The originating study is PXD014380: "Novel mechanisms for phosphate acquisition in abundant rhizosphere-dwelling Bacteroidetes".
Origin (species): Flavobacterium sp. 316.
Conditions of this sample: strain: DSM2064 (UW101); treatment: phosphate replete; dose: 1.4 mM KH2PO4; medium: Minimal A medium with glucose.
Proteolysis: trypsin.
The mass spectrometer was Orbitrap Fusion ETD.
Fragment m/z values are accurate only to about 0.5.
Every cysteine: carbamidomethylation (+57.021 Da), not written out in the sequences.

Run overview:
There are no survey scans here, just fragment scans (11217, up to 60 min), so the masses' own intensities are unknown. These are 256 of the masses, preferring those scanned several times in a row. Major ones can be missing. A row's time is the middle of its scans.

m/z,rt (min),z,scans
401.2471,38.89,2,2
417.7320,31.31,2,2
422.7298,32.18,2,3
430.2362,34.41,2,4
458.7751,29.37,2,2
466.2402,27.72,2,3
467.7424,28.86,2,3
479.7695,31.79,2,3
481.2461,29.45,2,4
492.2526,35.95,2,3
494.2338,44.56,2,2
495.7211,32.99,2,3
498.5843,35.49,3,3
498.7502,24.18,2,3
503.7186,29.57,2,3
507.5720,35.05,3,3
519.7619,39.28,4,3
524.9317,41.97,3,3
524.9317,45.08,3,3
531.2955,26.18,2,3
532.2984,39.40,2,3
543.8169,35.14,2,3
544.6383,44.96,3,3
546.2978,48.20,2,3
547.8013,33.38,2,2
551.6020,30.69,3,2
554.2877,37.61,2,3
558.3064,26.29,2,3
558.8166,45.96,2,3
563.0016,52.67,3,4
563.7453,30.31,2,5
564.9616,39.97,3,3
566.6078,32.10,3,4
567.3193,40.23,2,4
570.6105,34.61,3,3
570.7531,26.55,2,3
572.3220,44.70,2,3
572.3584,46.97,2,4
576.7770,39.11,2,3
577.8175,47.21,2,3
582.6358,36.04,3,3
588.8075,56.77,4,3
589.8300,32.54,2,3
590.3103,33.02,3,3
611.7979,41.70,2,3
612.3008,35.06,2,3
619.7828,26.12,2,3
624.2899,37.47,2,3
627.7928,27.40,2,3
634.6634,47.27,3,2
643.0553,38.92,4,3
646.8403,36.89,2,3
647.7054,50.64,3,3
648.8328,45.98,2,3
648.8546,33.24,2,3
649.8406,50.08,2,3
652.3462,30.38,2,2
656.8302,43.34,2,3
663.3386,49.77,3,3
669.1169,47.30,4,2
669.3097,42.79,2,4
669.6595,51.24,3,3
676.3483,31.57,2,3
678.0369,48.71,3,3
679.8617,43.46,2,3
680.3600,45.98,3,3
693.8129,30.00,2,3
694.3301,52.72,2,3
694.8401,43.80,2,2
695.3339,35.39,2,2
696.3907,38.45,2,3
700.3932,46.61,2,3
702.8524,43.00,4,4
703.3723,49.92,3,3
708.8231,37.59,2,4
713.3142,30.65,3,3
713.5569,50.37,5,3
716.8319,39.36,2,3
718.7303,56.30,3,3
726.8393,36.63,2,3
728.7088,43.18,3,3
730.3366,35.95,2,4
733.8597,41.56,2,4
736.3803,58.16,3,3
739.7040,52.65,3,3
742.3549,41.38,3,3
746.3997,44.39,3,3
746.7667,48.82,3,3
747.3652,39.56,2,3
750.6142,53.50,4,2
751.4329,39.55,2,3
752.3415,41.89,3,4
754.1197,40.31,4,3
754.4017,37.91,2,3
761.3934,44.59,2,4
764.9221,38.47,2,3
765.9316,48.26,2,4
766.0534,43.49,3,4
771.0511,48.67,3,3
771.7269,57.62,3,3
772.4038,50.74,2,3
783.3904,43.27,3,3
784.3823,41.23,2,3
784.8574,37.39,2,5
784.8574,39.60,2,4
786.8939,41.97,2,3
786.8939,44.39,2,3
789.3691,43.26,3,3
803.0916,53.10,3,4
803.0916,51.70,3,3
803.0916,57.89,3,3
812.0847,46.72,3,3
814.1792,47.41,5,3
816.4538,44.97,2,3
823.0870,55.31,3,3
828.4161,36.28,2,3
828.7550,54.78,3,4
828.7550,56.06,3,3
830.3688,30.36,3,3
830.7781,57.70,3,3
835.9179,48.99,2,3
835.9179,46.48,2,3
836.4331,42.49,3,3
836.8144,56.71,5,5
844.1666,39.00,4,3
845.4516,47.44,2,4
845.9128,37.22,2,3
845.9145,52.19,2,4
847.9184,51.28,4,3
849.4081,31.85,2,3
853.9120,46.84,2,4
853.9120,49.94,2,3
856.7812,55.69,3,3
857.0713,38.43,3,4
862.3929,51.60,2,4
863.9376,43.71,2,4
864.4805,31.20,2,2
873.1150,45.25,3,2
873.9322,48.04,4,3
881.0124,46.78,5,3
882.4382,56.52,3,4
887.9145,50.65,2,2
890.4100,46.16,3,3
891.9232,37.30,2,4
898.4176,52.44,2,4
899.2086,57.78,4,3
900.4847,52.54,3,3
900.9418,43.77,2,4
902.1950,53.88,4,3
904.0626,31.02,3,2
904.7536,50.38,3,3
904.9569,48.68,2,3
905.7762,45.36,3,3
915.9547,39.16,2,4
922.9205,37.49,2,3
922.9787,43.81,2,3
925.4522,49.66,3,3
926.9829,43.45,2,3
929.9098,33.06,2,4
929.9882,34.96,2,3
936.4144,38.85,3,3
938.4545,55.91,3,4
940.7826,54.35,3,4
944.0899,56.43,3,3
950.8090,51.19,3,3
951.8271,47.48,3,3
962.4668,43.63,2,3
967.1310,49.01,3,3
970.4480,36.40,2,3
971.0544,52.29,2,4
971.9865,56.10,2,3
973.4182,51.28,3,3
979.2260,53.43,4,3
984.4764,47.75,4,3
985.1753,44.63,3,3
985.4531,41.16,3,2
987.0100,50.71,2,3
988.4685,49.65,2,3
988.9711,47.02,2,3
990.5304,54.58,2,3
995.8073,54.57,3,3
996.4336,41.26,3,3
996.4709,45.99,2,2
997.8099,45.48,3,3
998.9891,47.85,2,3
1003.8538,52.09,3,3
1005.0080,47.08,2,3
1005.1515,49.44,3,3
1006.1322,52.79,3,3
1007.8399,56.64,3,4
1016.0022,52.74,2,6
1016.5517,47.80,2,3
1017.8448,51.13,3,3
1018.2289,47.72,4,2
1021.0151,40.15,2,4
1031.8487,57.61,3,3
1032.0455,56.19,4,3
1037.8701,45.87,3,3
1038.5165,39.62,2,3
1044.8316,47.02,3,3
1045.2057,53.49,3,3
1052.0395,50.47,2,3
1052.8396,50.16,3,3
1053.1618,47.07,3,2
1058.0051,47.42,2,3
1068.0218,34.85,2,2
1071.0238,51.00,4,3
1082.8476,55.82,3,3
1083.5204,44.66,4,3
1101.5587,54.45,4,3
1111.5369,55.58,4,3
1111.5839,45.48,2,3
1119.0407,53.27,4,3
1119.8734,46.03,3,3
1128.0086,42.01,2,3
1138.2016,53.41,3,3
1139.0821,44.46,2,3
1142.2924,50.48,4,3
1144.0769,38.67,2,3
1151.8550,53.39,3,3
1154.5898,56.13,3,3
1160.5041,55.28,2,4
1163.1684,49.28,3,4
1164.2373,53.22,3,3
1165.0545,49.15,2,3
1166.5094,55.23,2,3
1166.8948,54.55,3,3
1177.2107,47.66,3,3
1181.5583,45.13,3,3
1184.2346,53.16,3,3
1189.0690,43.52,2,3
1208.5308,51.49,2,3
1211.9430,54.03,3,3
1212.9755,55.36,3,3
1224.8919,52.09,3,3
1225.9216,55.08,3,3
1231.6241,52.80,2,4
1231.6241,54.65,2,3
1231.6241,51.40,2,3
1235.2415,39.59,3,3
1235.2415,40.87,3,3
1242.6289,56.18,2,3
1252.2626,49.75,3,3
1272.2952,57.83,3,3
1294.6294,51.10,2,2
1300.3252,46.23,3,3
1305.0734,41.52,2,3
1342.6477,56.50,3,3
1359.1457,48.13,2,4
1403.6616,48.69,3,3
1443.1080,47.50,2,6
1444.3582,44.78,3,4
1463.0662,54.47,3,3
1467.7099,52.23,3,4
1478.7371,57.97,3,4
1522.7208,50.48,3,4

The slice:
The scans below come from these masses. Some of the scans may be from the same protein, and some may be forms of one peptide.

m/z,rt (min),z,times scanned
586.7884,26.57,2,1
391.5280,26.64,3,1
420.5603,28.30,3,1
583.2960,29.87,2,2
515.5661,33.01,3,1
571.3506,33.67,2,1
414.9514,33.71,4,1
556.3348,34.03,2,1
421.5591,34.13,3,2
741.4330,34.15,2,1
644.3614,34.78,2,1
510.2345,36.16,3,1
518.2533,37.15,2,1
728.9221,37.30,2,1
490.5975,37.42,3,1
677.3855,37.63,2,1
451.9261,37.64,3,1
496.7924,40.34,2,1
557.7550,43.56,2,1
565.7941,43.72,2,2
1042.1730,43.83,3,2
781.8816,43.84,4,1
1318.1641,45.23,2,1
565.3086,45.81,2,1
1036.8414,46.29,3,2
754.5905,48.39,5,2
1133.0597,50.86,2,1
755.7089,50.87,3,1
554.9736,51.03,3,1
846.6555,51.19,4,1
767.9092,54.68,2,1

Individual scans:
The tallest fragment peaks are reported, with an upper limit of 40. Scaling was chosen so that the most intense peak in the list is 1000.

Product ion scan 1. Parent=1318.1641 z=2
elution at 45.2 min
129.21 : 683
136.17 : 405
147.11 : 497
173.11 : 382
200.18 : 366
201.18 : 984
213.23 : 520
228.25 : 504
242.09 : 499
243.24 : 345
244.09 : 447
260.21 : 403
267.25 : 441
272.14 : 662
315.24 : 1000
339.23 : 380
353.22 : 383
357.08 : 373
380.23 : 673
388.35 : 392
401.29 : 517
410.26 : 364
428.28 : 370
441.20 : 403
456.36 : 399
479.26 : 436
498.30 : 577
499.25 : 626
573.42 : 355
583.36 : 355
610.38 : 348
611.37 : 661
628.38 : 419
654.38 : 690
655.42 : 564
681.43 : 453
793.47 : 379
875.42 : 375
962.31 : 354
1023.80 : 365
Call: TVAENLASTPDLQDGQEVIHEIQK [0.90]
From: Dihydroxy-acid dehydratase (ilvD, A0AAC9D341, Flavobacterium anhuiense)
Peak annotations: 147.11 is y1, 388.35 is y3, 654.38 is y5, 201.18 is b2, 272.14 is b3, 401.29 is b4, 628.38 is b6, 498.30 is b5-NH3, 610.38 is b6-H2O, 611.37 is b6-NH3, 681.43 is b7-H2O, 173.11 is a2

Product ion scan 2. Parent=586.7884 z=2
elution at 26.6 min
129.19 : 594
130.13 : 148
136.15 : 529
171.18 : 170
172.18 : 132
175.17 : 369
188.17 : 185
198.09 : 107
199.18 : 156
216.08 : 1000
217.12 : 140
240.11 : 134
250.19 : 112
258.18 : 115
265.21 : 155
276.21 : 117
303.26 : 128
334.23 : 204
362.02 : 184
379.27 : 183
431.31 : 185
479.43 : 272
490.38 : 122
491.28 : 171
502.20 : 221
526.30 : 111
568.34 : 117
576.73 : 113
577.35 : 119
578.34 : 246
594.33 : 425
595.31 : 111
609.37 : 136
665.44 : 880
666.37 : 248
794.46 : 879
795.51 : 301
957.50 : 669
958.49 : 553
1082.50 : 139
Call: TNYEAYQKR [0.99]
From: Dienelactone hydrolase (BB050_02933, A0AAC9D3I4, Flavobacterium anhuiense)
Peak annotations: 175.17 is y1, 303.26 is y2, 431.31 is y3, 594.33 is y4, 665.44 is y5, 794.46 is y6, 957.50 is y7, 479.43 is y7(2+), 216.08 is b2, 379.27 is b3, 577.35 is y4-NH3, 198.09 is b2-H2O, 199.18 is b2-NH3, 362.02 is b3-NH3, 188.17 is a2, 136.15 is Imm-Y, 595.31 is y4 13C, 666.37 is y5 13C, 795.51 is y6 13C

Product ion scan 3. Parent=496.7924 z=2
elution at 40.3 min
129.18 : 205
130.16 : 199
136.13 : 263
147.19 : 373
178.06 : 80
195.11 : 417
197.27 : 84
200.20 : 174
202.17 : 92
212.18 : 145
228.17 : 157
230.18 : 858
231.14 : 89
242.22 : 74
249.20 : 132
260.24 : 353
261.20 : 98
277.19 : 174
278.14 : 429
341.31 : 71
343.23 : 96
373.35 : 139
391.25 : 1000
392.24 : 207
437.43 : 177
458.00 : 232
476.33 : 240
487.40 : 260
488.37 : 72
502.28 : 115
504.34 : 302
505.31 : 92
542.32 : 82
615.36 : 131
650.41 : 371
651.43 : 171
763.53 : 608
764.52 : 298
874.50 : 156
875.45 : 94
Call: TQLYNIIK [0.95]
From: Endonuclease I (BWK62_11260, A0A246G8Y2, Flavobacterium columnare)
Peak annotations: 147.19 is y1, 260.24 is y2, 373.35 is y3, 487.40 is y4, 650.41 is y5, 763.53 is y6, 230.18 is b2, 343.23 is b3, 129.18 is y1-H2O, 242.22 is y2-H2O, 212.18 is b2-H2O, 202.17 is a2, 136.13 is Imm-Y, 651.43 is y5 13C, 764.52 is y6 13C

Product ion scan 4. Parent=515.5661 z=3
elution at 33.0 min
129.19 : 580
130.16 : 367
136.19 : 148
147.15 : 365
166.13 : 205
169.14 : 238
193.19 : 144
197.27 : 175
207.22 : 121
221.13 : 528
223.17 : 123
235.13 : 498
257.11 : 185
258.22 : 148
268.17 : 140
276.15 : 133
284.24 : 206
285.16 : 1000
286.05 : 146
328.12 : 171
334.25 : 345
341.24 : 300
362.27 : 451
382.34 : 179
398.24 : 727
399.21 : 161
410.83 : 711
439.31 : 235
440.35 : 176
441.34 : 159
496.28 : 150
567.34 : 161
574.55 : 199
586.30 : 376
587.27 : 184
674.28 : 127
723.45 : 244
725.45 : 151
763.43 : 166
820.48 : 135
Call: M(+15.99)HIPDDPHFYEK [0.95]
From: N-carbamoylputrescine amidase (SAMN02927916_2465, A0ABY0LRG4, Flavobacterium anhuiense)
Peak annotations: 147.15 is y1, 276.15 is y2, 439.31 is y3, 586.30 is y4, 723.45 is y5, 362.27 is y5(2+), 820.48 is y6, 410.83 is y6(2+), 574.55 is y9(2+), 285.16 is b2, 398.24 is b3, 725.45 is b6, 129.19 is y1-H2O, 257.11 is a2, 136.19 is Imm-Y, 399.21 is b3 13C, 587.27 is y4 13C

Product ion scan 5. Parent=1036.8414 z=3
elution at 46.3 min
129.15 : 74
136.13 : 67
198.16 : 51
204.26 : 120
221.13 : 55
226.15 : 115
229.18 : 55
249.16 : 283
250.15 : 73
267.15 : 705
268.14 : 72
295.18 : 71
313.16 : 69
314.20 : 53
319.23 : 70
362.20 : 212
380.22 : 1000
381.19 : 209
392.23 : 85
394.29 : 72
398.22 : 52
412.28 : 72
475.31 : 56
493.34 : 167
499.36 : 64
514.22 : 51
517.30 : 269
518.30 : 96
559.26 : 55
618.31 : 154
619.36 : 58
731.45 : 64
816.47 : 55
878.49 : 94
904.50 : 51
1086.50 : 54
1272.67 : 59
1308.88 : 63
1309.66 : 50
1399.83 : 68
Call: EHIIPQSVFNEQSPMVADAHFITPTDGK [0.90]
From: a variant or close relative of Endonuclease I (BWK62_11260, A0A246G8Y2, Flavobacterium columnare)
Peak annotations: 204.26 is y2, 319.23 is y3, 517.30 is y5, 618.31 is y6, 731.45 is y7, 878.49 is y8, 1086.50 is y10, 1272.67 is y12, 1308.88 is y24(2+), 267.15 is b2, 380.22 is b3, 493.34 is b4, 904.50 is b8, 129.15 is y1-H2O, 249.16 is b2-H2O, 362.20 is b3-H2O, 475.31 is b4-H2O, 381.19 is b3 13C, 518.30 is y5 13C, 619.36 is y6 13C

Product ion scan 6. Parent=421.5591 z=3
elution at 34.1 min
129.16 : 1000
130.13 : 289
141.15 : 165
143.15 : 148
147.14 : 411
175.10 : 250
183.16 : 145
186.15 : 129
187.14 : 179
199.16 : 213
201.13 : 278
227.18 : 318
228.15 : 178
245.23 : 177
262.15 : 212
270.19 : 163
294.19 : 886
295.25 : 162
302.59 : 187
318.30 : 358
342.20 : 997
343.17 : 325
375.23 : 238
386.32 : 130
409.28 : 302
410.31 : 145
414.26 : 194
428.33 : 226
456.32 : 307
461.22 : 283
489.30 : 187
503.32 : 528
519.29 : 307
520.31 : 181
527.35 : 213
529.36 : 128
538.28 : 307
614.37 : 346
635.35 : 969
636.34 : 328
Call: VKGEITPEDFK [0.99]
From: Dihydroxy-acid dehydratase (ilvD, A0AAC9D341, Flavobacterium anhuiense)
Peak annotations: 147.14 is y1, 294.19 is y2, 409.28 is y3, 538.28 is y4, 635.35 is y5, 318.30 is y5(2+), 143.15 is b3(2+), 414.26 is b4, 527.35 is b5, 129.16 is y1-H2O, 636.34 is y5 13C

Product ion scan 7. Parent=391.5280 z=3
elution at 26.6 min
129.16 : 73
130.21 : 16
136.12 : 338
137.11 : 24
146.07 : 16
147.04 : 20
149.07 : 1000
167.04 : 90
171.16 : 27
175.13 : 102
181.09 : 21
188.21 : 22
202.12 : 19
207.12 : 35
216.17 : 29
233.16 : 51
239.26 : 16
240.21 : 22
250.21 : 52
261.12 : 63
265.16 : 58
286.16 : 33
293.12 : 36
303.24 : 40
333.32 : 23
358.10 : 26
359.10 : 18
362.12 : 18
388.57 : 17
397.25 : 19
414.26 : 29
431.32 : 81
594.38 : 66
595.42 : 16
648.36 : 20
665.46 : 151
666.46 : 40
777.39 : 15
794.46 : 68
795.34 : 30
Same neutral mass as scan 2, at another charge and at about the same time. Shared peaks include that scan's b2, y1, y2, y3, y4, y5 and y6.
Call: TNYEAYQKR [0.99]
From: Dienelactone hydrolase (BB050_02933, A0AAC9D3I4, Flavobacterium anhuiense)
Peak annotations: 175.13 is y1, 303.24 is y2, 431.32 is y3, 594.38 is y4, 665.46 is y5, 333.32 is y5(2+), 794.46 is y6, 216.17 is b2, 414.26 is y3-NH3, 188.21 is a2, 136.12 is Imm-Y, 595.42 is y4 13C, 666.46 is y5 13C, 795.34 is y6 13C

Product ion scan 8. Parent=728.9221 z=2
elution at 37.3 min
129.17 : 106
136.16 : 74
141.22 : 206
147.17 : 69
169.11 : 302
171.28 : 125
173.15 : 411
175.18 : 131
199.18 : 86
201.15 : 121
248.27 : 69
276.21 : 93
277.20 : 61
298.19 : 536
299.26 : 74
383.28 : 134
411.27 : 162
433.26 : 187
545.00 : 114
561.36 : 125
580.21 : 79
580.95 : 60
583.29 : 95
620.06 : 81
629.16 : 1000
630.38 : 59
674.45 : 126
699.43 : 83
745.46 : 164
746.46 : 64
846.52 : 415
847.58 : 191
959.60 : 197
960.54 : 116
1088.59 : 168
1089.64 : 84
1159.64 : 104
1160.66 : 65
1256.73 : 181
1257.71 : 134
Call: unknown

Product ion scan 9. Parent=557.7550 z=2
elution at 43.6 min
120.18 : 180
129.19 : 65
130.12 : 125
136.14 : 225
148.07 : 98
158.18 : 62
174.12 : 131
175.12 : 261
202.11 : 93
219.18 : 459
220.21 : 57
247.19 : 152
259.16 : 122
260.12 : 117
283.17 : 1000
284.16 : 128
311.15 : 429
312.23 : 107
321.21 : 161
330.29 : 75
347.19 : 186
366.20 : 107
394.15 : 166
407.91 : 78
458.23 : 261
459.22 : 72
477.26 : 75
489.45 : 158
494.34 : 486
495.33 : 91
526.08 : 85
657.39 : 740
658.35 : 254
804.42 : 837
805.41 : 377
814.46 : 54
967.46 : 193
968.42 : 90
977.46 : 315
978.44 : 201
Call: M(+15.99)YFYFATR [0.99]
From: Endonuclease I (BWK62_11260, A0A246G8Y2, Flavobacterium columnare)
Peak annotations: 175.12 is y1, 347.19 is y3, 494.34 is y4, 657.39 is y5, 804.42 is y6, 967.46 is y7, 311.15 is b2, 458.23 is b3, 158.18 is y1-NH3, 259.16 is y2-NH3, 330.29 is y3-NH3, 477.26 is y4-NH3, 283.17 is a2, 120.18 is Imm-F, 136.14 is Imm-Y, 459.22 is b3 13C, 495.33 is y4 13C, 658.35 is y5 13C, 805.41 is y6 13C, 968.42 is y7 13C

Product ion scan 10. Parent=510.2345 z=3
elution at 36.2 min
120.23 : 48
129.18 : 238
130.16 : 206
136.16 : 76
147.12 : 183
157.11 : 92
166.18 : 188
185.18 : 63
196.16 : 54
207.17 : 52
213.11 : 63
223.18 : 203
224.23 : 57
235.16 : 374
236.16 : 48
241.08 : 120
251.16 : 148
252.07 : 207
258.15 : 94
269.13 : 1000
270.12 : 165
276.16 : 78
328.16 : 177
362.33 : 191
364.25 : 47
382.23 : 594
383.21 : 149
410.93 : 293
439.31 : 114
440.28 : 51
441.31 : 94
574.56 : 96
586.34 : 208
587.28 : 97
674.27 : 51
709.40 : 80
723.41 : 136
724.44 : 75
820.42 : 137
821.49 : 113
Against scan 4, this peptide measures about 15.99 Da lighter. Shared peaks include that scan's y2, y3, y4, y5, y5(2+), y6, y6(2+) and y9(2+). Moved by the same mass: that scan's b2 to 269.13, b3 to 382.23, b6 to 709.40.
Call: MHIPDDPHFYEK [0.99]
From: N-carbamoylputrescine amidase (SAMN02927916_2465, A0ABY0LRG4, Flavobacterium anhuiense)
Peak annotations: 147.12 is y1, 276.16 is y2, 439.31 is y3, 586.34 is y4, 723.41 is y5, 362.33 is y5(2+), 820.42 is y6, 410.93 is y6(2+), 574.56 is y9(2+), 269.13 is b2, 382.23 is b3, 709.40 is b6, 129.18 is y1-H2O, 258.15 is y2-H2O, 251.16 is b2-H2O, 364.25 is b3-H2O, 241.08 is a2, 120.23 is Imm-F, 136.16 is Imm-Y, 383.21 is b3 13C, 587.28 is y4 13C, 724.44 is y5 13C

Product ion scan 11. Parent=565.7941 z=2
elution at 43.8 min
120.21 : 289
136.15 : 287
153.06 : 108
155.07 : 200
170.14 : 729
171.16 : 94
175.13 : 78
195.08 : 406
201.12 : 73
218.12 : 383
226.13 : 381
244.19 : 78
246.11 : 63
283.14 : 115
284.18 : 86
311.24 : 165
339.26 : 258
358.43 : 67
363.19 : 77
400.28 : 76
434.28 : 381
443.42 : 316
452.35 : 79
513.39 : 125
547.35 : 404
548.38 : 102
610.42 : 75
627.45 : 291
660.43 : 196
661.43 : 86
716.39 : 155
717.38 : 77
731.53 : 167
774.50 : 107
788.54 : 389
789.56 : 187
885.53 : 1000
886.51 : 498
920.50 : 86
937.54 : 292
Call: NMPGALIAMGR [0.99]
From: Dihydroxy-acid dehydratase (ilvD, A0AAC9D341, Flavobacterium anhuiense)
Peak annotations: 175.13 is y1, 363.19 is y3, 434.28 is y4, 547.35 is y5, 660.43 is y6, 731.53 is y7, 788.54 is y8, 885.53 is y9, 443.42 is y9(2+), 246.11 is b2, 400.28 is b4, 218.12 is a2, 548.38 is y5 13C, 661.43 is y6 13C, 789.56 is y8 13C, 886.51 is y9 13C

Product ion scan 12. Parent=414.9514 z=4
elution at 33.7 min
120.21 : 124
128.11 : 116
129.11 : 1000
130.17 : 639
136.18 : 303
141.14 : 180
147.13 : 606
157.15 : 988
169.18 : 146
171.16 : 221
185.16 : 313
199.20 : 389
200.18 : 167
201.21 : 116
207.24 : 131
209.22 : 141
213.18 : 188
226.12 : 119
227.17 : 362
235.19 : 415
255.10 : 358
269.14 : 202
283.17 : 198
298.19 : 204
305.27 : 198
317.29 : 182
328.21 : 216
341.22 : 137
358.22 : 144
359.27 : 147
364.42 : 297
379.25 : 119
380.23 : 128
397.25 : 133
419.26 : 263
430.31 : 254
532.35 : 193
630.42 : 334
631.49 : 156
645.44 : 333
Call: KMHIPDDPHFYEK [0.90]
From: N-carbamoylputrescine amidase (SAMN02927916_2465, A0ABY0LRG4, Flavobacterium anhuiense)
Peak annotations: 147.13 is y1, 397.25 is b3, 199.20 is b3(2+), 419.26 is b7(2+), 129.11 is y1-H2O, 379.25 is b3-H2O, 380.23 is b3-NH3, 120.21 is Imm-F, 136.18 is Imm-Y

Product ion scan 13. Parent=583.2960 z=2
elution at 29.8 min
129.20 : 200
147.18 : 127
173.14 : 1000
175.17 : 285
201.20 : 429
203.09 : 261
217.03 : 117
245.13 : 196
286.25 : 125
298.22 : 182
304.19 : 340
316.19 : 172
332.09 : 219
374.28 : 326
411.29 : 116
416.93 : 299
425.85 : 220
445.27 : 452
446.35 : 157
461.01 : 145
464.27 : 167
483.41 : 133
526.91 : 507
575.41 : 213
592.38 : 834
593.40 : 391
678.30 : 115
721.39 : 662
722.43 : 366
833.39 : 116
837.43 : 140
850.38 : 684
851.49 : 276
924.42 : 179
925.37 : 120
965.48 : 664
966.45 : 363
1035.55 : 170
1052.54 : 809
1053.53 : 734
Call: ISDEEFAARK [0.99]
From: Dihydroxy-acid dehydratase (ilvD, A0AAC9D341, Flavobacterium anhuiense)
Peak annotations: 147.18 is y1, 374.28 is y3, 445.27 is y4, 592.38 is y5, 721.39 is y6, 850.38 is y7, 425.85 is y7(2+), 965.48 is y8, 483.41 is y8(2+), 1052.54 is y9, 526.91 is y9(2+), 201.20 is b2, 316.19 is b3, 129.20 is y1-H2O, 286.25 is y2-NH3, 833.39 is y7-NH3, 416.93 is y7-H2O(2+), 1035.55 is y9-NH3, 298.22 is b3-H2O, 173.14 is a2, 446.35 is y4 13C, 593.40 is y5 13C, 722.43 is y6 13C, 851.49 is y7 13C, 966.45 is y8 13C

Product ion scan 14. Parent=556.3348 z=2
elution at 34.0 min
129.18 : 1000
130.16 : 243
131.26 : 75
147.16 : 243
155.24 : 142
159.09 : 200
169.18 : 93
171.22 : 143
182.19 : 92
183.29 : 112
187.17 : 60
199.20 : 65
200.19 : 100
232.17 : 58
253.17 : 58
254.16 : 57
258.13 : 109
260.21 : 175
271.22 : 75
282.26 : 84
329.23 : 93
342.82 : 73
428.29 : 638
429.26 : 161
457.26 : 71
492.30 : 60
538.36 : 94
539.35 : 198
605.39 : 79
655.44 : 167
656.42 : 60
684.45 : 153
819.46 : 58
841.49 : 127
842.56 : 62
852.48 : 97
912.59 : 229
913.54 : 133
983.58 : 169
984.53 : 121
Call: KAAWVQPALK [0.99]
From: Dihydroxy-acid dehydratase (ilvD, A0AAC9D341, Flavobacterium anhuiense)
Peak annotations: 147.16 is y1, 260.21 is y2, 428.29 is y4, 655.44 is y6, 841.49 is y7, 912.59 is y8, 983.58 is y9, 492.30 is y9(2+), 200.19 is b2, 271.22 is b3, 457.26 is b4, 684.45 is b6, 342.82 is b6(2+), 852.48 is b8, 129.18 is y1-H2O, 182.19 is b2-H2O, 253.17 is b3-H2O, 538.36 is b5-H2O, 539.35 is b5-NH3 or y5-NH3, 159.09 is Imm-W, 842.56 is y7 13C, 913.54 is y8 13C, 984.53 is y9 13C

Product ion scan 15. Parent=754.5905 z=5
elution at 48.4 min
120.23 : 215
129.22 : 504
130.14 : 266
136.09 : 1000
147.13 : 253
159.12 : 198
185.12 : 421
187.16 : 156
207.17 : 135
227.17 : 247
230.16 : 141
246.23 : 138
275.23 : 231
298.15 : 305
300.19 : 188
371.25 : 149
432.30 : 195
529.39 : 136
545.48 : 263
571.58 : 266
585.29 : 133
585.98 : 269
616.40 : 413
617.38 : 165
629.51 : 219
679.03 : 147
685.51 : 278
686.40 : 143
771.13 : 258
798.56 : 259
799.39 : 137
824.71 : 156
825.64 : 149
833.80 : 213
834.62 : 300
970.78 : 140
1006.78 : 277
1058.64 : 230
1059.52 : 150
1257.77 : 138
Call: FSGGSHGFVVGHVTPEAYDGGGIALVKDGDLIAIDAVK [0.90]
From: Dihydroxy-acid dehydratase (ilvD, A0AAC9D341, Flavobacterium anhuiense)
Peak annotations: 147.13 is y1, 246.23 is y2, 159.12 is y3(2+), 432.30 is y4, 545.48 is y5, 616.40 is y6, 1257.77 is y12, 629.51 is y12(2+), 679.03 is y13(2+), 771.13 is y15(2+), 970.78 is y20(2+), 585.29 is b12(2+), 685.51 is b14(2+), 798.56 is b16(2+), 833.80 is b17(2+), 1058.64 is b22(2+), 129.22 is y1-H2O, 300.19 is y3-NH3, 207.17 is a2, 120.23 is Imm-F, 136.09 is Imm-Y, 617.38 is y6 13C

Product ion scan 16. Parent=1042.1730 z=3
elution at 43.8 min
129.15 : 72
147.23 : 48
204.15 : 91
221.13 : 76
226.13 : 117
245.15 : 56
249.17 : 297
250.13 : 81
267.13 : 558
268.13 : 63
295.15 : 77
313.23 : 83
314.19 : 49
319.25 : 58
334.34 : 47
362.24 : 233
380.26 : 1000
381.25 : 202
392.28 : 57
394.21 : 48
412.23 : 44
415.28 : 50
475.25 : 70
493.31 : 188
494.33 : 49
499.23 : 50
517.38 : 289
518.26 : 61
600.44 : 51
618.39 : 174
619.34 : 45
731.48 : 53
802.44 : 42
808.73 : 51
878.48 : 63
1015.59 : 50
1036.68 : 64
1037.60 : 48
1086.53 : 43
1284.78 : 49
Relative to scan 5, this peptide measures about 15.99 Da heavier. The peaks in common include that scan's b4, y2, y3, y5, y6, y7, y8 and y10.
Call: EHIIPQSVFNEQSPM(+15.99)VADAHFITPTDGK [0.99]
From: a variant or close relative of Endonuclease I (BWK62_11260, A0A246G8Y2, Flavobacterium columnare)
Peak annotations: 147.23 is y1, 204.15 is y2, 319.25 is y3, 517.38 is y5, 618.39 is y6, 731.48 is y7, 878.48 is y8, 1015.59 is y9, 1086.53 is y10, 808.73 is y15(2+), 267.13 is b2, 380.26 is b3, 493.31 is b4, 129.15 is y1-H2O, 600.44 is y6-H2O, 249.17 is b2-H2O, 362.24 is b3-H2O, 475.25 is b4-H2O, 381.25 is b3 13C, 494.33 is b4 13C, 518.26 is y5 13C, 619.34 is y6 13C

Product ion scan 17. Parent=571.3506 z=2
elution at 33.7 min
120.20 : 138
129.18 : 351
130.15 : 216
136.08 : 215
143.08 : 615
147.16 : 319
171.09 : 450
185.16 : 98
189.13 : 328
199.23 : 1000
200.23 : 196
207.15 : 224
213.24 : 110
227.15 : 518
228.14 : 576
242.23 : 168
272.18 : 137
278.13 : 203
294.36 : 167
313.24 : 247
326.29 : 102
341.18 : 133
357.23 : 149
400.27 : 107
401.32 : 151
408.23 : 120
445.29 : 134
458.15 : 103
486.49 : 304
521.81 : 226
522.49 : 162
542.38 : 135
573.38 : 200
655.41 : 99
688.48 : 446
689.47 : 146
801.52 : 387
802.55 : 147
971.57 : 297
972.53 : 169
Call: VAGLIDKANIK [0.99]
From: Two component regulator propeller (BB050_01856, A0AAC9D3Q9, Flavobacterium anhuiense)
Peak annotations: 147.16 is y1, 445.29 is y4, 573.38 is y5, 688.48 is y6, 801.52 is y7, 401.32 is y7(2+), 971.57 is y9, 486.49 is y9(2+), 521.81 is y10(2+), 171.09 is b2, 228.14 is b3, 341.18 is b4, 129.18 is y1-H2O, 242.23 is y2-H2O, 357.23 is y3-NH3, 143.08 is a2, 313.24 is a4, 689.47 is y6 13C, 802.55 is y7 13C, 972.53 is y9 13C

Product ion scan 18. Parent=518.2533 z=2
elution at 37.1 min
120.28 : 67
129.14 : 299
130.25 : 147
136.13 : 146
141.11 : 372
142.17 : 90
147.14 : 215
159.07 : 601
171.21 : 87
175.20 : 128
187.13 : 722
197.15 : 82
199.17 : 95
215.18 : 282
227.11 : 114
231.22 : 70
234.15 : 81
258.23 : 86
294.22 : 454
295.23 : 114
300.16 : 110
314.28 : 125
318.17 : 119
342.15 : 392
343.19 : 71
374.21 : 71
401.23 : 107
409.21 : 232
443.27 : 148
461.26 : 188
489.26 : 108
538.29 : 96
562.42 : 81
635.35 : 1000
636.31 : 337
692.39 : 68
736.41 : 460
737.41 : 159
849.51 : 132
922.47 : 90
Against scan 6, this peptide measures about 227.16 Da lighter. Recurring here: that scan's y1, y2, y3, y4, y5 and y5(2+). Shifted by that mass: scan 6's b4 to 187.13 (b2 here), b5 to 300.16 (b3 here).
Call: GEITPEDFK [0.99]
From: Dihydroxy-acid dehydratase (ilvD, A0AAC9D341, Flavobacterium anhuiense)
Peak annotations: 147.14 is y1, 294.22 is y2, 409.21 is y3, 538.29 is y4, 635.35 is y5, 318.17 is y5(2+), 736.41 is y6, 849.51 is y7, 187.13 is b2, 300.16 is b3, 401.23 is b4, 129.14 is y1-H2O, 159.07 is a2, 120.28 is Imm-F, 636.31 is y5 13C, 737.41 is y6 13C

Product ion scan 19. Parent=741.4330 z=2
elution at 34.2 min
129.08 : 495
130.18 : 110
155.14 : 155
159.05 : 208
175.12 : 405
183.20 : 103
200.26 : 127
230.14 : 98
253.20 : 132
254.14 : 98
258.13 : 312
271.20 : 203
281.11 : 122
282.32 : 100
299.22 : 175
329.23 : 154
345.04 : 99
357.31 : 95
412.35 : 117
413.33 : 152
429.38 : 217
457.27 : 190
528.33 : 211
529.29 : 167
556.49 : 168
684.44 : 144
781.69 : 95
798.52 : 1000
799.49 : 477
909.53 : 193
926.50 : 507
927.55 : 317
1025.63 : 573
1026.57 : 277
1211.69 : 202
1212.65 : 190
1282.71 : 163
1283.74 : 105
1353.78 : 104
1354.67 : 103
Against scan 14, this peptide measures about 370.20 Da heavier. The peaks in common include that scan's b2, b3, b4 and b6. Shifted by that mass: that scan's y4 to 798.52 (y7 here), y6 to 1025.63 (y9 here), y7 to 1211.69 (y10 here), y8 to 1282.71 (y11 here), y9 to 1353.78 (y12 here).
Call: KAAWVQPALKVDR [0.99]
From: Dihydroxy-acid dehydratase (ilvD, A0AAC9D341, Flavobacterium anhuiense)
Peak annotations: 175.12 is y1, 798.52 is y7, 926.50 is y8, 1025.63 is y9, 1211.69 is y10, 1282.71 is y11, 1353.78 is y12, 200.26 is b2, 271.20 is b3, 457.27 is b4, 556.49 is b5, 684.44 is b6, 909.53 is y8-NH3, 183.20 is b2-NH3, 253.20 is b3-H2O, 528.33 is a5, 159.05 is Imm-W, 799.49 is y7 13C, 927.55 is y8 13C, 1026.57 is y9 13C, 1212.65 is y10 13C, 1283.74 is y11 13C, 1354.67 is y12 13C

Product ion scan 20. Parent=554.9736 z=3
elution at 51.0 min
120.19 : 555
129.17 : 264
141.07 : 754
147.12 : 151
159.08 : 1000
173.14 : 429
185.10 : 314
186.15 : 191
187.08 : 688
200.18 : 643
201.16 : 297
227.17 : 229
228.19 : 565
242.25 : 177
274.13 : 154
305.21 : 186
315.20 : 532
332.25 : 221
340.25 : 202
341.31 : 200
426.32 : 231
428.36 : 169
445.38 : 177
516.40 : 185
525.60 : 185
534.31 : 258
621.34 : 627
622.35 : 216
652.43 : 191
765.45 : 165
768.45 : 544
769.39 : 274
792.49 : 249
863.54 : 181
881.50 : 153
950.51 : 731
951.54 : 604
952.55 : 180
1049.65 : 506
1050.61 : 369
Call: GESLNIVSAFEALGKK [0.99]
From: Dihydroxy-acid dehydratase (ilvD, A0AAC9D341, Flavobacterium anhuiense)
Peak annotations: 147.12 is y1, 332.25 is y3, 445.38 is y4, 516.40 is y5, 792.49 is y7, 863.54 is y8, 950.51 is y9, 1049.65 is y10, 525.60 is y10(2+), 426.32 is y12(3+), 187.08 is b2, 274.13 is b3, 315.20 is y3-NH3, 428.36 is y4-NH3, 159.08 is a2, 120.19 is Imm-F, 1050.61 is y10 13C

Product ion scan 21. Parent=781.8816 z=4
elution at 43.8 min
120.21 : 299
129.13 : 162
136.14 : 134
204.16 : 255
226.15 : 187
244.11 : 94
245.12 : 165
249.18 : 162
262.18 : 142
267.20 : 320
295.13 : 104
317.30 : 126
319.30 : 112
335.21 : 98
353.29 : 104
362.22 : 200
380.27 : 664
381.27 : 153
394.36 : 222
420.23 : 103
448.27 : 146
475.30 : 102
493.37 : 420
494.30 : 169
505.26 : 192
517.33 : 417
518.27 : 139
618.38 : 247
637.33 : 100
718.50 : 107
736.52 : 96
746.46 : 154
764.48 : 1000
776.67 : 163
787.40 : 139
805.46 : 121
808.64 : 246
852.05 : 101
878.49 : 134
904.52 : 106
Same neutral mass as scan 16, in a different charge state and at about the same time. The peaks in common include that scan's b3, b4, y2, y3, y5, y6, y8 and y15(2+).
Call: EHIIPQSVFNEQSPM(+15.99)VADAHFITPTDGK [0.99]
From: a variant or close relative of Endonuclease I (BWK62_11260, A0A246G8Y2, Flavobacterium columnare)
Peak annotations: 204.16 is y2, 319.30 is y3, 420.23 is y4, 517.33 is y5, 618.38 is y6, 878.49 is y8, 808.64 is y15(2+), 852.05 is y16(2+), 267.20 is b2, 380.27 is b3, 493.37 is b4, 718.50 is b6, 805.46 is b7, 904.52 is b8, 129.13 is y1-H2O, 249.18 is b2-H2O, 362.22 is b3-H2O, 475.30 is b4-H2O, 787.40 is b7-H2O, 120.21 is Imm-F, 381.27 is b3 13C, 494.30 is b4 13C, 518.27 is y5 13C

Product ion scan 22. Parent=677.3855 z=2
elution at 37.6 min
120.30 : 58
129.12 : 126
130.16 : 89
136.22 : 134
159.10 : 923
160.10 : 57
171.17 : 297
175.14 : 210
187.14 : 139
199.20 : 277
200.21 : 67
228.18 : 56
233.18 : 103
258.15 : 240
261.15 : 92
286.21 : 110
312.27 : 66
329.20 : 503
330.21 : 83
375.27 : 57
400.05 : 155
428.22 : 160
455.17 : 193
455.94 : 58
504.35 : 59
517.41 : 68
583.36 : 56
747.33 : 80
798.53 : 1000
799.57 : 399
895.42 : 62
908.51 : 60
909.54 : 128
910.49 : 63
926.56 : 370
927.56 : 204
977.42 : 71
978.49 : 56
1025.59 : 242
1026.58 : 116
Compared with scan 19, this peptide measures about 128.10 Da lighter. The peaks in common include that scan's y1, y7, y8 and y9. Moved by the same mass: that scan's b4 to 329.20 (b3 here), b5 to 428.22 (b4 here).
Call: AAWVQPALKVDR [0.90]
From: Dihydroxy-acid dehydratase (ilvD, A0AAC9D341, Flavobacterium anhuiense)
Peak annotations: 175.14 is y1, 517.41 is y4, 798.53 is y7, 400.05 is y7(2+), 926.56 is y8, 1025.59 is y9, 329.20 is b3, 428.22 is b4, 908.51 is y8-H2O, 909.54 is y8-NH3, 504.35 is y9-H2O(2+), 159.10 is Imm-W, 799.57 is y7 13C, 910.49 is y8-NH3 13C, 927.56 is y8 13C, 1026.58 is y9 13C

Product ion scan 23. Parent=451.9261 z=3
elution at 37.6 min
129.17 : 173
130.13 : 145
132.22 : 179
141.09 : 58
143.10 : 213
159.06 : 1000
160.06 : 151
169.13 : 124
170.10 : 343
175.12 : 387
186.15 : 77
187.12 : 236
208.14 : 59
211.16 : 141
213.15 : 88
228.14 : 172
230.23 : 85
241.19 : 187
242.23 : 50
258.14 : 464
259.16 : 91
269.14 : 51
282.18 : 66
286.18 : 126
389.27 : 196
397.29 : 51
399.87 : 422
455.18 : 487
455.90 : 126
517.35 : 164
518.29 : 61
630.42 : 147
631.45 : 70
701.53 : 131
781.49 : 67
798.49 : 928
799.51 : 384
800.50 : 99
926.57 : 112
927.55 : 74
The same neutral mass as scan 22, in a different charge state and at about the same time. Shared peaks include that scan's y1, y4, y7, y7(2+) and y8.
Call: AAWVQPALKVDR [0.99]
From: Dihydroxy-acid dehydratase (ilvD, A0AAC9D341, Flavobacterium anhuiense)
Peak annotations: 175.12 is y1, 389.27 is y3, 517.35 is y4, 630.42 is y5, 701.53 is y6, 798.49 is y7, 399.87 is y7(2+), 926.57 is y8, 143.10 is b2, 781.49 is y7-NH3, 159.06 is Imm-W, 518.29 is y4 13C, 631.45 is y5 13C, 799.51 is y7 13C, 927.55 is y8 13C

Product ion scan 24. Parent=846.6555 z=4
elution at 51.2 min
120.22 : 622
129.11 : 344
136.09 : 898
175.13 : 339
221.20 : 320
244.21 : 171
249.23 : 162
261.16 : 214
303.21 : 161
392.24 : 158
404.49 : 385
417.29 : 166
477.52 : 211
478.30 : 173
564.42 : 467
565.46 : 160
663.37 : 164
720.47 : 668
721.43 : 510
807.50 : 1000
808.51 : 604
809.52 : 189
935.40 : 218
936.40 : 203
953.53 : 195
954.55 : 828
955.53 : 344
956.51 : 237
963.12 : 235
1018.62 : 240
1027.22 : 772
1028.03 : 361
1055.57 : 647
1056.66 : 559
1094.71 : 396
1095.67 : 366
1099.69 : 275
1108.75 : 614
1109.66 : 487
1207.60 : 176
Call: unassigned

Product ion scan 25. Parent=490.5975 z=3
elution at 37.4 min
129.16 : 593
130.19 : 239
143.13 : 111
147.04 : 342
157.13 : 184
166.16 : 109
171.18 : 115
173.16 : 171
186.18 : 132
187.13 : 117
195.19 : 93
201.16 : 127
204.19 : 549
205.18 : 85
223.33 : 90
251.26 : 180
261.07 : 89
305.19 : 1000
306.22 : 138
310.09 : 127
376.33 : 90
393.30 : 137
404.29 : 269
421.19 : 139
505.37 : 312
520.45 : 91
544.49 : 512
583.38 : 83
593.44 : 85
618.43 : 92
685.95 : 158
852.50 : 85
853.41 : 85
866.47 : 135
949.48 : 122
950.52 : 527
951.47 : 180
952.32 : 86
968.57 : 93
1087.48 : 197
Call: VGLIHGDCLTVTGK [0.99]
From: Dihydroxy-acid dehydratase (ilvD, A0AAC9D341, Flavobacterium anhuiense)
Peak annotations: 147.04 is y1, 204.19 is y2, 305.19 is y3, 404.29 is y4, 505.37 is y5, 618.43 is y6, 950.52 is y9, 1087.48 is y10, 544.49 is y10(2+), 685.95 is y13(2+), 157.13 is b2, 520.45 is b5, 852.50 is b8, 583.38 is b11(2+), 186.18 is y2-H2O, 129.16 is a2 or y1-H2O, 951.47 is y9 13C

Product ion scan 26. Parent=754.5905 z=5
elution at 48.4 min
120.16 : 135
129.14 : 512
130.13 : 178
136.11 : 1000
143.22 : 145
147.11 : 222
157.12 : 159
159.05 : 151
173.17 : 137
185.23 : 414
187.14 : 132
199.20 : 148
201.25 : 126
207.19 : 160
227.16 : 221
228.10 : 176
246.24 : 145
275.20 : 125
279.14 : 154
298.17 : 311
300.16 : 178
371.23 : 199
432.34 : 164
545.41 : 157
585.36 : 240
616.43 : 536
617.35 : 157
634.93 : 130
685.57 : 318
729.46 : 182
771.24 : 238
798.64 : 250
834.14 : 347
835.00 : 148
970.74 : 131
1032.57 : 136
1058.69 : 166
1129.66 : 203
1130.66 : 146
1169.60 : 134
Same precursor as scan 15 and at about the same time. The peaks in common include scan 15's b22(2+), y1, y2, y4, y5, y6, y15(2+) and y20(2+).
Call: FSGGSHGFVVGHVTPEAYDGGGIALVKDGDLIAIDAVK [0.90]
From: Dihydroxy-acid dehydratase (ilvD, A0AAC9D341, Flavobacterium anhuiense)
Peak annotations: 147.11 is y1, 246.24 is y2, 432.34 is y4, 545.41 is y5, 616.43 is y6, 729.46 is y7, 1129.66 is y11, 771.24 is y15(2+), 970.74 is y20(2+), 1032.57 is b11, 1169.60 is b12, 585.36 is b12(2+), 634.93 is b13(2+), 685.57 is b14(2+), 798.64 is b16(2+), 834.14 is b17(2+), 1058.69 is b22(2+), 129.14 is y1-H2O, 207.19 is a2, 120.16 is Imm-F, 136.11 is Imm-Y, 617.35 is y6 13C, 1130.66 is y11 13C

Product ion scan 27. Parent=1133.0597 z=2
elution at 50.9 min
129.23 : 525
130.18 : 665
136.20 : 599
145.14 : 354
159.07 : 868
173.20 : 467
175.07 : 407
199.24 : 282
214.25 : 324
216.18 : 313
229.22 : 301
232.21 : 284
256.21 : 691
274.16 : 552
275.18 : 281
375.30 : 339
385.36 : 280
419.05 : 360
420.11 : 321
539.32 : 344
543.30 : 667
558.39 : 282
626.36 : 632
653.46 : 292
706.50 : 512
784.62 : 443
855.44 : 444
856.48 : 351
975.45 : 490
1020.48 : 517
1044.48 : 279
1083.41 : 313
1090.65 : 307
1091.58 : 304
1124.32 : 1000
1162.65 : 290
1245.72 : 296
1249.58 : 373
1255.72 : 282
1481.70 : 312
Call: no peptide assigned

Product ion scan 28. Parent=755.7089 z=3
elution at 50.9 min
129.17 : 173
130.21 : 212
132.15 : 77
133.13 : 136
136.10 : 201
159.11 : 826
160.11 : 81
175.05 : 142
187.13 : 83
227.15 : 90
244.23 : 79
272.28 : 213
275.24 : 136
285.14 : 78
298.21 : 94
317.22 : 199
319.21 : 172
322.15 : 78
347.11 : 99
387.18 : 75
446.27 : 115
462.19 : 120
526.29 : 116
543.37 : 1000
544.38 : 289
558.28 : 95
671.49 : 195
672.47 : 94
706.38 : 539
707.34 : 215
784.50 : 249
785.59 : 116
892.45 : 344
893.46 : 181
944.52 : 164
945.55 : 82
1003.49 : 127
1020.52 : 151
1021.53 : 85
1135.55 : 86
Call: K(+14.02)GTVGTLICWDQWYPEAAR [0.40]
From: N-carbamoylputrescine amidase (SAMN02927916_2465, A0ABY0LRG4, Flavobacterium anhuiense), if the peptide is right
Peak annotations: 175.05 is y1, 317.22 is y3, 446.27 is y4, 543.37 is y5, 272.28 is y5(2+), 706.38 is y6, 892.45 is y7, 1020.52 is y8, 1135.55 is y9, 558.28 is b6, 671.49 is b7, 784.50 is b8, 944.52 is b9, 526.29 is y5-NH3, 1003.49 is y8-NH3, 136.10 is Imm-Y, 159.11 is Imm-W, 544.38 is y5 13C, 672.47 is b7 13C, 707.34 is y6 13C, 785.59 is b8 13C, 893.46 is y7 13C, 945.55 is b9 13C, 1021.53 is y8 13C

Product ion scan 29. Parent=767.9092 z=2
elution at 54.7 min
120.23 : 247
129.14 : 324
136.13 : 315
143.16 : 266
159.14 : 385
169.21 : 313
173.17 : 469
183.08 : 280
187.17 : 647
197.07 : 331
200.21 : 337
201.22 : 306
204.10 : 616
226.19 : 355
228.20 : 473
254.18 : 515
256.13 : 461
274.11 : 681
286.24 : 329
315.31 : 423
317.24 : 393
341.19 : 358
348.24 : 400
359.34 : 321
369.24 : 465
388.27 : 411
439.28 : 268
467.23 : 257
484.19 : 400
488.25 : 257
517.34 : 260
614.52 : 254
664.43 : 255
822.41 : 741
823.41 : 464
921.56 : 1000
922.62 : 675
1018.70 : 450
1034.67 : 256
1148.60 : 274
Compared with scan 20, the neutral mass is about 128.10 Da lighter. The peaks in common include scan 20's b2 and b3. Moved by the same mass: that scan's y3 to 204.10 (y2 here), y4 to 317.24 (y3 here), y5 to 388.27 (y4 here), y7 to 664.43 (y6 here), y9 to 822.41 (y8 here).
Call: GESLNIVSAFEALGK [0.99]
From: Dihydroxy-acid dehydratase (ilvD, A0AAC9D341, Flavobacterium anhuiense)
Peak annotations: 204.10 is y2, 317.24 is y3, 388.27 is y4, 517.34 is y5, 664.43 is y6, 822.41 is y8, 921.56 is y9, 1034.67 is y10, 1148.60 is y11, 187.17 is b2, 274.11 is b3, 614.52 is b6, 129.14 is y1-H2O, 256.13 is b3-H2O, 369.24 is b4-H2O, 484.19 is b5-NH3, 159.14 is a2, 120.23 is Imm-F, 823.41 is y8 13C, 922.62 is y9 13C

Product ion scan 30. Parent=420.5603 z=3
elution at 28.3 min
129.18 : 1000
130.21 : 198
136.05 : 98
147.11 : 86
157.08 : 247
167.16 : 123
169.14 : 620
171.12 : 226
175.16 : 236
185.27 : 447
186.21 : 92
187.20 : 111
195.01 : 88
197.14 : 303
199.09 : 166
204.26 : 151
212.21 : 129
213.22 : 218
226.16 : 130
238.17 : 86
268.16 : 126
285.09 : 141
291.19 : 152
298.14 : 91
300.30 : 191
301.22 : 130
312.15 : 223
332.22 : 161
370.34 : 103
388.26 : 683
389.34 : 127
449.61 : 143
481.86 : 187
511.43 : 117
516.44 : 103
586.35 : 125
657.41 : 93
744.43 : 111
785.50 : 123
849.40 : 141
Call: TPVLADM(+15.99)KPSGK [0.99]
From: Dihydroxy-acid dehydratase (ilvD, A0AAC9D341, Flavobacterium anhuiense)
Peak annotations: 147.11 is y1, 204.26 is y2, 291.19 is y3, 388.26 is y4, 516.44 is y5, 332.22 is y6(2+), 849.40 is y8, 481.86 is y9(2+), 199.09 is b2, 298.14 is b3, 744.43 is b7, 129.18 is y1-H2O, 171.12 is a2, 389.34 is y4 13C

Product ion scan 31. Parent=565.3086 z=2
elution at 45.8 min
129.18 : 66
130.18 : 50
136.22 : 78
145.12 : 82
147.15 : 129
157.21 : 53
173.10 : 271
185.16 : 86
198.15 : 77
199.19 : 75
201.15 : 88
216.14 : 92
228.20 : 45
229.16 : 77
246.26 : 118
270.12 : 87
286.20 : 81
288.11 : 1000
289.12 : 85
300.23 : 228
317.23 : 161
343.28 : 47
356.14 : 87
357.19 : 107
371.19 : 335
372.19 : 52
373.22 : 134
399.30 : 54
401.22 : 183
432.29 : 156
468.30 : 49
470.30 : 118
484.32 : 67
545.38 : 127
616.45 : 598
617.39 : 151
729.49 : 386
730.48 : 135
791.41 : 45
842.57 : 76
Compared with scan 15, the neutral mass is about 2639.31 Da lighter. The peaks in common include that scan's y1, y2, y4, y5 and y6.
Call: DGDLIAIDAVK [0.99]
From: Dihydroxy-acid dehydratase (ilvD, A0AAC9D341, Flavobacterium anhuiense)
Peak annotations: 147.15 is y1, 246.26 is y2, 317.23 is y3, 432.29 is y4, 545.38 is y5, 616.45 is y6, 729.49 is y7, 842.57 is y8, 173.10 is b2, 288.11 is b3, 401.22 is b4, 129.18 is y1-H2O, 228.20 is y2-H2O, 229.16 is y2-NH3, 300.23 is y3-NH3, 470.30 is y9-H2O(2+), 270.12 is b3-H2O, 145.12 is a2, 373.22 is a4, 617.39 is y6 13C, 730.48 is y7 13C

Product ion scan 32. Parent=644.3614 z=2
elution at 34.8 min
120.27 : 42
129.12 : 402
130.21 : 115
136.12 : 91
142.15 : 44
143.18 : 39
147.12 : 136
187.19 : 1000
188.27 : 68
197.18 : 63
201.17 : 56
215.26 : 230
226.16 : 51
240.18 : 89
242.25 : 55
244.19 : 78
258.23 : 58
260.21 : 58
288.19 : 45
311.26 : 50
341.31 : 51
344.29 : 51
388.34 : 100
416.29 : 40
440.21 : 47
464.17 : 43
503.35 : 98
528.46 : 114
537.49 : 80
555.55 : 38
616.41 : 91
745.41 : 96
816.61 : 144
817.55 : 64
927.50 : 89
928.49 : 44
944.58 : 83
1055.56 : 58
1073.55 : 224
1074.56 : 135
Call: TIEQAEVEKLK [0.99]
From: Ribonuclease Z (rnz_1, A0AAC9CWL7, Flavobacterium anhuiense)
Peak annotations: 147.12 is y1, 260.21 is y2, 388.34 is y3, 616.41 is y5, 745.41 is y6, 816.61 is y7, 944.58 is y8, 1073.55 is y9, 537.49 is y9(2+), 215.26 is b2, 344.29 is b3, 129.12 is y1-H2O, 242.25 is y2-H2O, 927.50 is y8-NH3, 1055.56 is y9-H2O, 528.46 is y9-H2O(2+), 197.18 is b2-H2O, 187.19 is a2, 817.55 is y7 13C, 928.49 is y8-NH3 13C, 1074.56 is y9 13C

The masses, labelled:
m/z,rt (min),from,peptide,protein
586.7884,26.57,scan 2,TNYEAYQKR,Dienelactone hydrolase (A0AAC9D3I4)
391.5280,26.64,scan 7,TNYEAYQKR,Dienelactone hydrolase (A0AAC9D3I4)
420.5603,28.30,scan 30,TPVLADM(+15.99)KPSGK,ilvD
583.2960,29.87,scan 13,ISDEEFAARK,ilvD
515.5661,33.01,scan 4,M(+15.99)HIPDDPHFYEK,N-carbamoylputrescine amidase (A0ABY0LRG4)
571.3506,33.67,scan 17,VAGLIDKANIK,Two component regulator propeller (A0AAC9D3Q9)
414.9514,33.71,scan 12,KMHIPDDPHFYEK,N-carbamoylputrescine amidase (A0ABY0LRG4)
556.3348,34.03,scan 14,KAAWVQPALK,ilvD
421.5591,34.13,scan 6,VKGEITPEDFK,ilvD
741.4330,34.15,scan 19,KAAWVQPALKVDR,ilvD
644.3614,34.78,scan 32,TIEQAEVEKLK,Ribonuclease Z (A0AAC9CWL7)
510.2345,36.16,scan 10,MHIPDDPHFYEK,N-carbamoylputrescine amidase (A0ABY0LRG4)
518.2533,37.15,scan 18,GEITPEDFK,ilvD
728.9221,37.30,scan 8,unlabelled,-
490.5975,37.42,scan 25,VGLIHGDCLTVTGK,ilvD
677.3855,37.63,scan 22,AAWVQPALKVDR,ilvD
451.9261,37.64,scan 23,AAWVQPALKVDR,ilvD
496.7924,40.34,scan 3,TQLYNIIK,Endonuclease I (A0A246G8Y2)
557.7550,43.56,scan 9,M(+15.99)YFYFATR,Endonuclease I (A0A246G8Y2)
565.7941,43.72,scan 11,NMPGALIAMGR,ilvD
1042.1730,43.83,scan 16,EHIIPQSVFNEQSPM(+15.99)VADAHFITPTDGK,a variant or close relative of Endonuclease I (A0A246G8Y2)
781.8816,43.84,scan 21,EHIIPQSVFNEQSPM(+15.99)VADAHFITPTDGK,a variant or close relative of Endonuclease I (A0A246G8Y2)
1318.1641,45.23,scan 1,TVAENLASTPDLQDGQEVIHEIQK,ilvD
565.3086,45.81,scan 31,DGDLIAIDAVK,ilvD
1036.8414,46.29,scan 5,EHIIPQSVFNEQSPMVADAHFITPTDGK,a variant or close relative of Endonuclease I (A0A246G8Y2)
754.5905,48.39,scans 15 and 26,FSGGSHGFVVGHVTPEAYDGGGIALVKDGDLIAIDAVK,ilvD
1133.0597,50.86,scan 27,unlabelled,-
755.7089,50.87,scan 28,K(+14.02)GTVGTLICWDQWYPEAAR (only a guess),"N-carbamoylputrescine amidase (A0ABY0LRG4), if the peptide is right"
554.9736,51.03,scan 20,GESLNIVSAFEALGKK,ilvD
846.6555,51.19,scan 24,unlabelled,-
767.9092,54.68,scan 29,GESLNIVSAFEALGK,ilvD

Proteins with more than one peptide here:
- Scans 1, 6, 11, 13, 14, 15, 18, 19, 20, 22, 23, 25, 26, 29, 30 and 31: 14 peptides of Dihydroxy-acid dehydratase (ilvD, A0AAC9D341, Flavobacterium anhuiense). These scans cover residues 126-136, 156-182, 301-312, 334-371, 471-508 and 515-536 of its 557 residues.
- Scans 3, 5, 9, 16 and 21: 3 peptides of Endonuclease I (BWK62_11260, A0A246G8Y2, Flavobacterium columnare) or of its close relatives.
- Scans 4, 10 and 12: 2 peptides of N-carbamoylputrescine amidase (SAMN02927916_2465, A0ABY0LRG4, Flavobacterium anhuiense). These scans cover residues 125-137 of its 303 residues. Scan 28 may belong here too.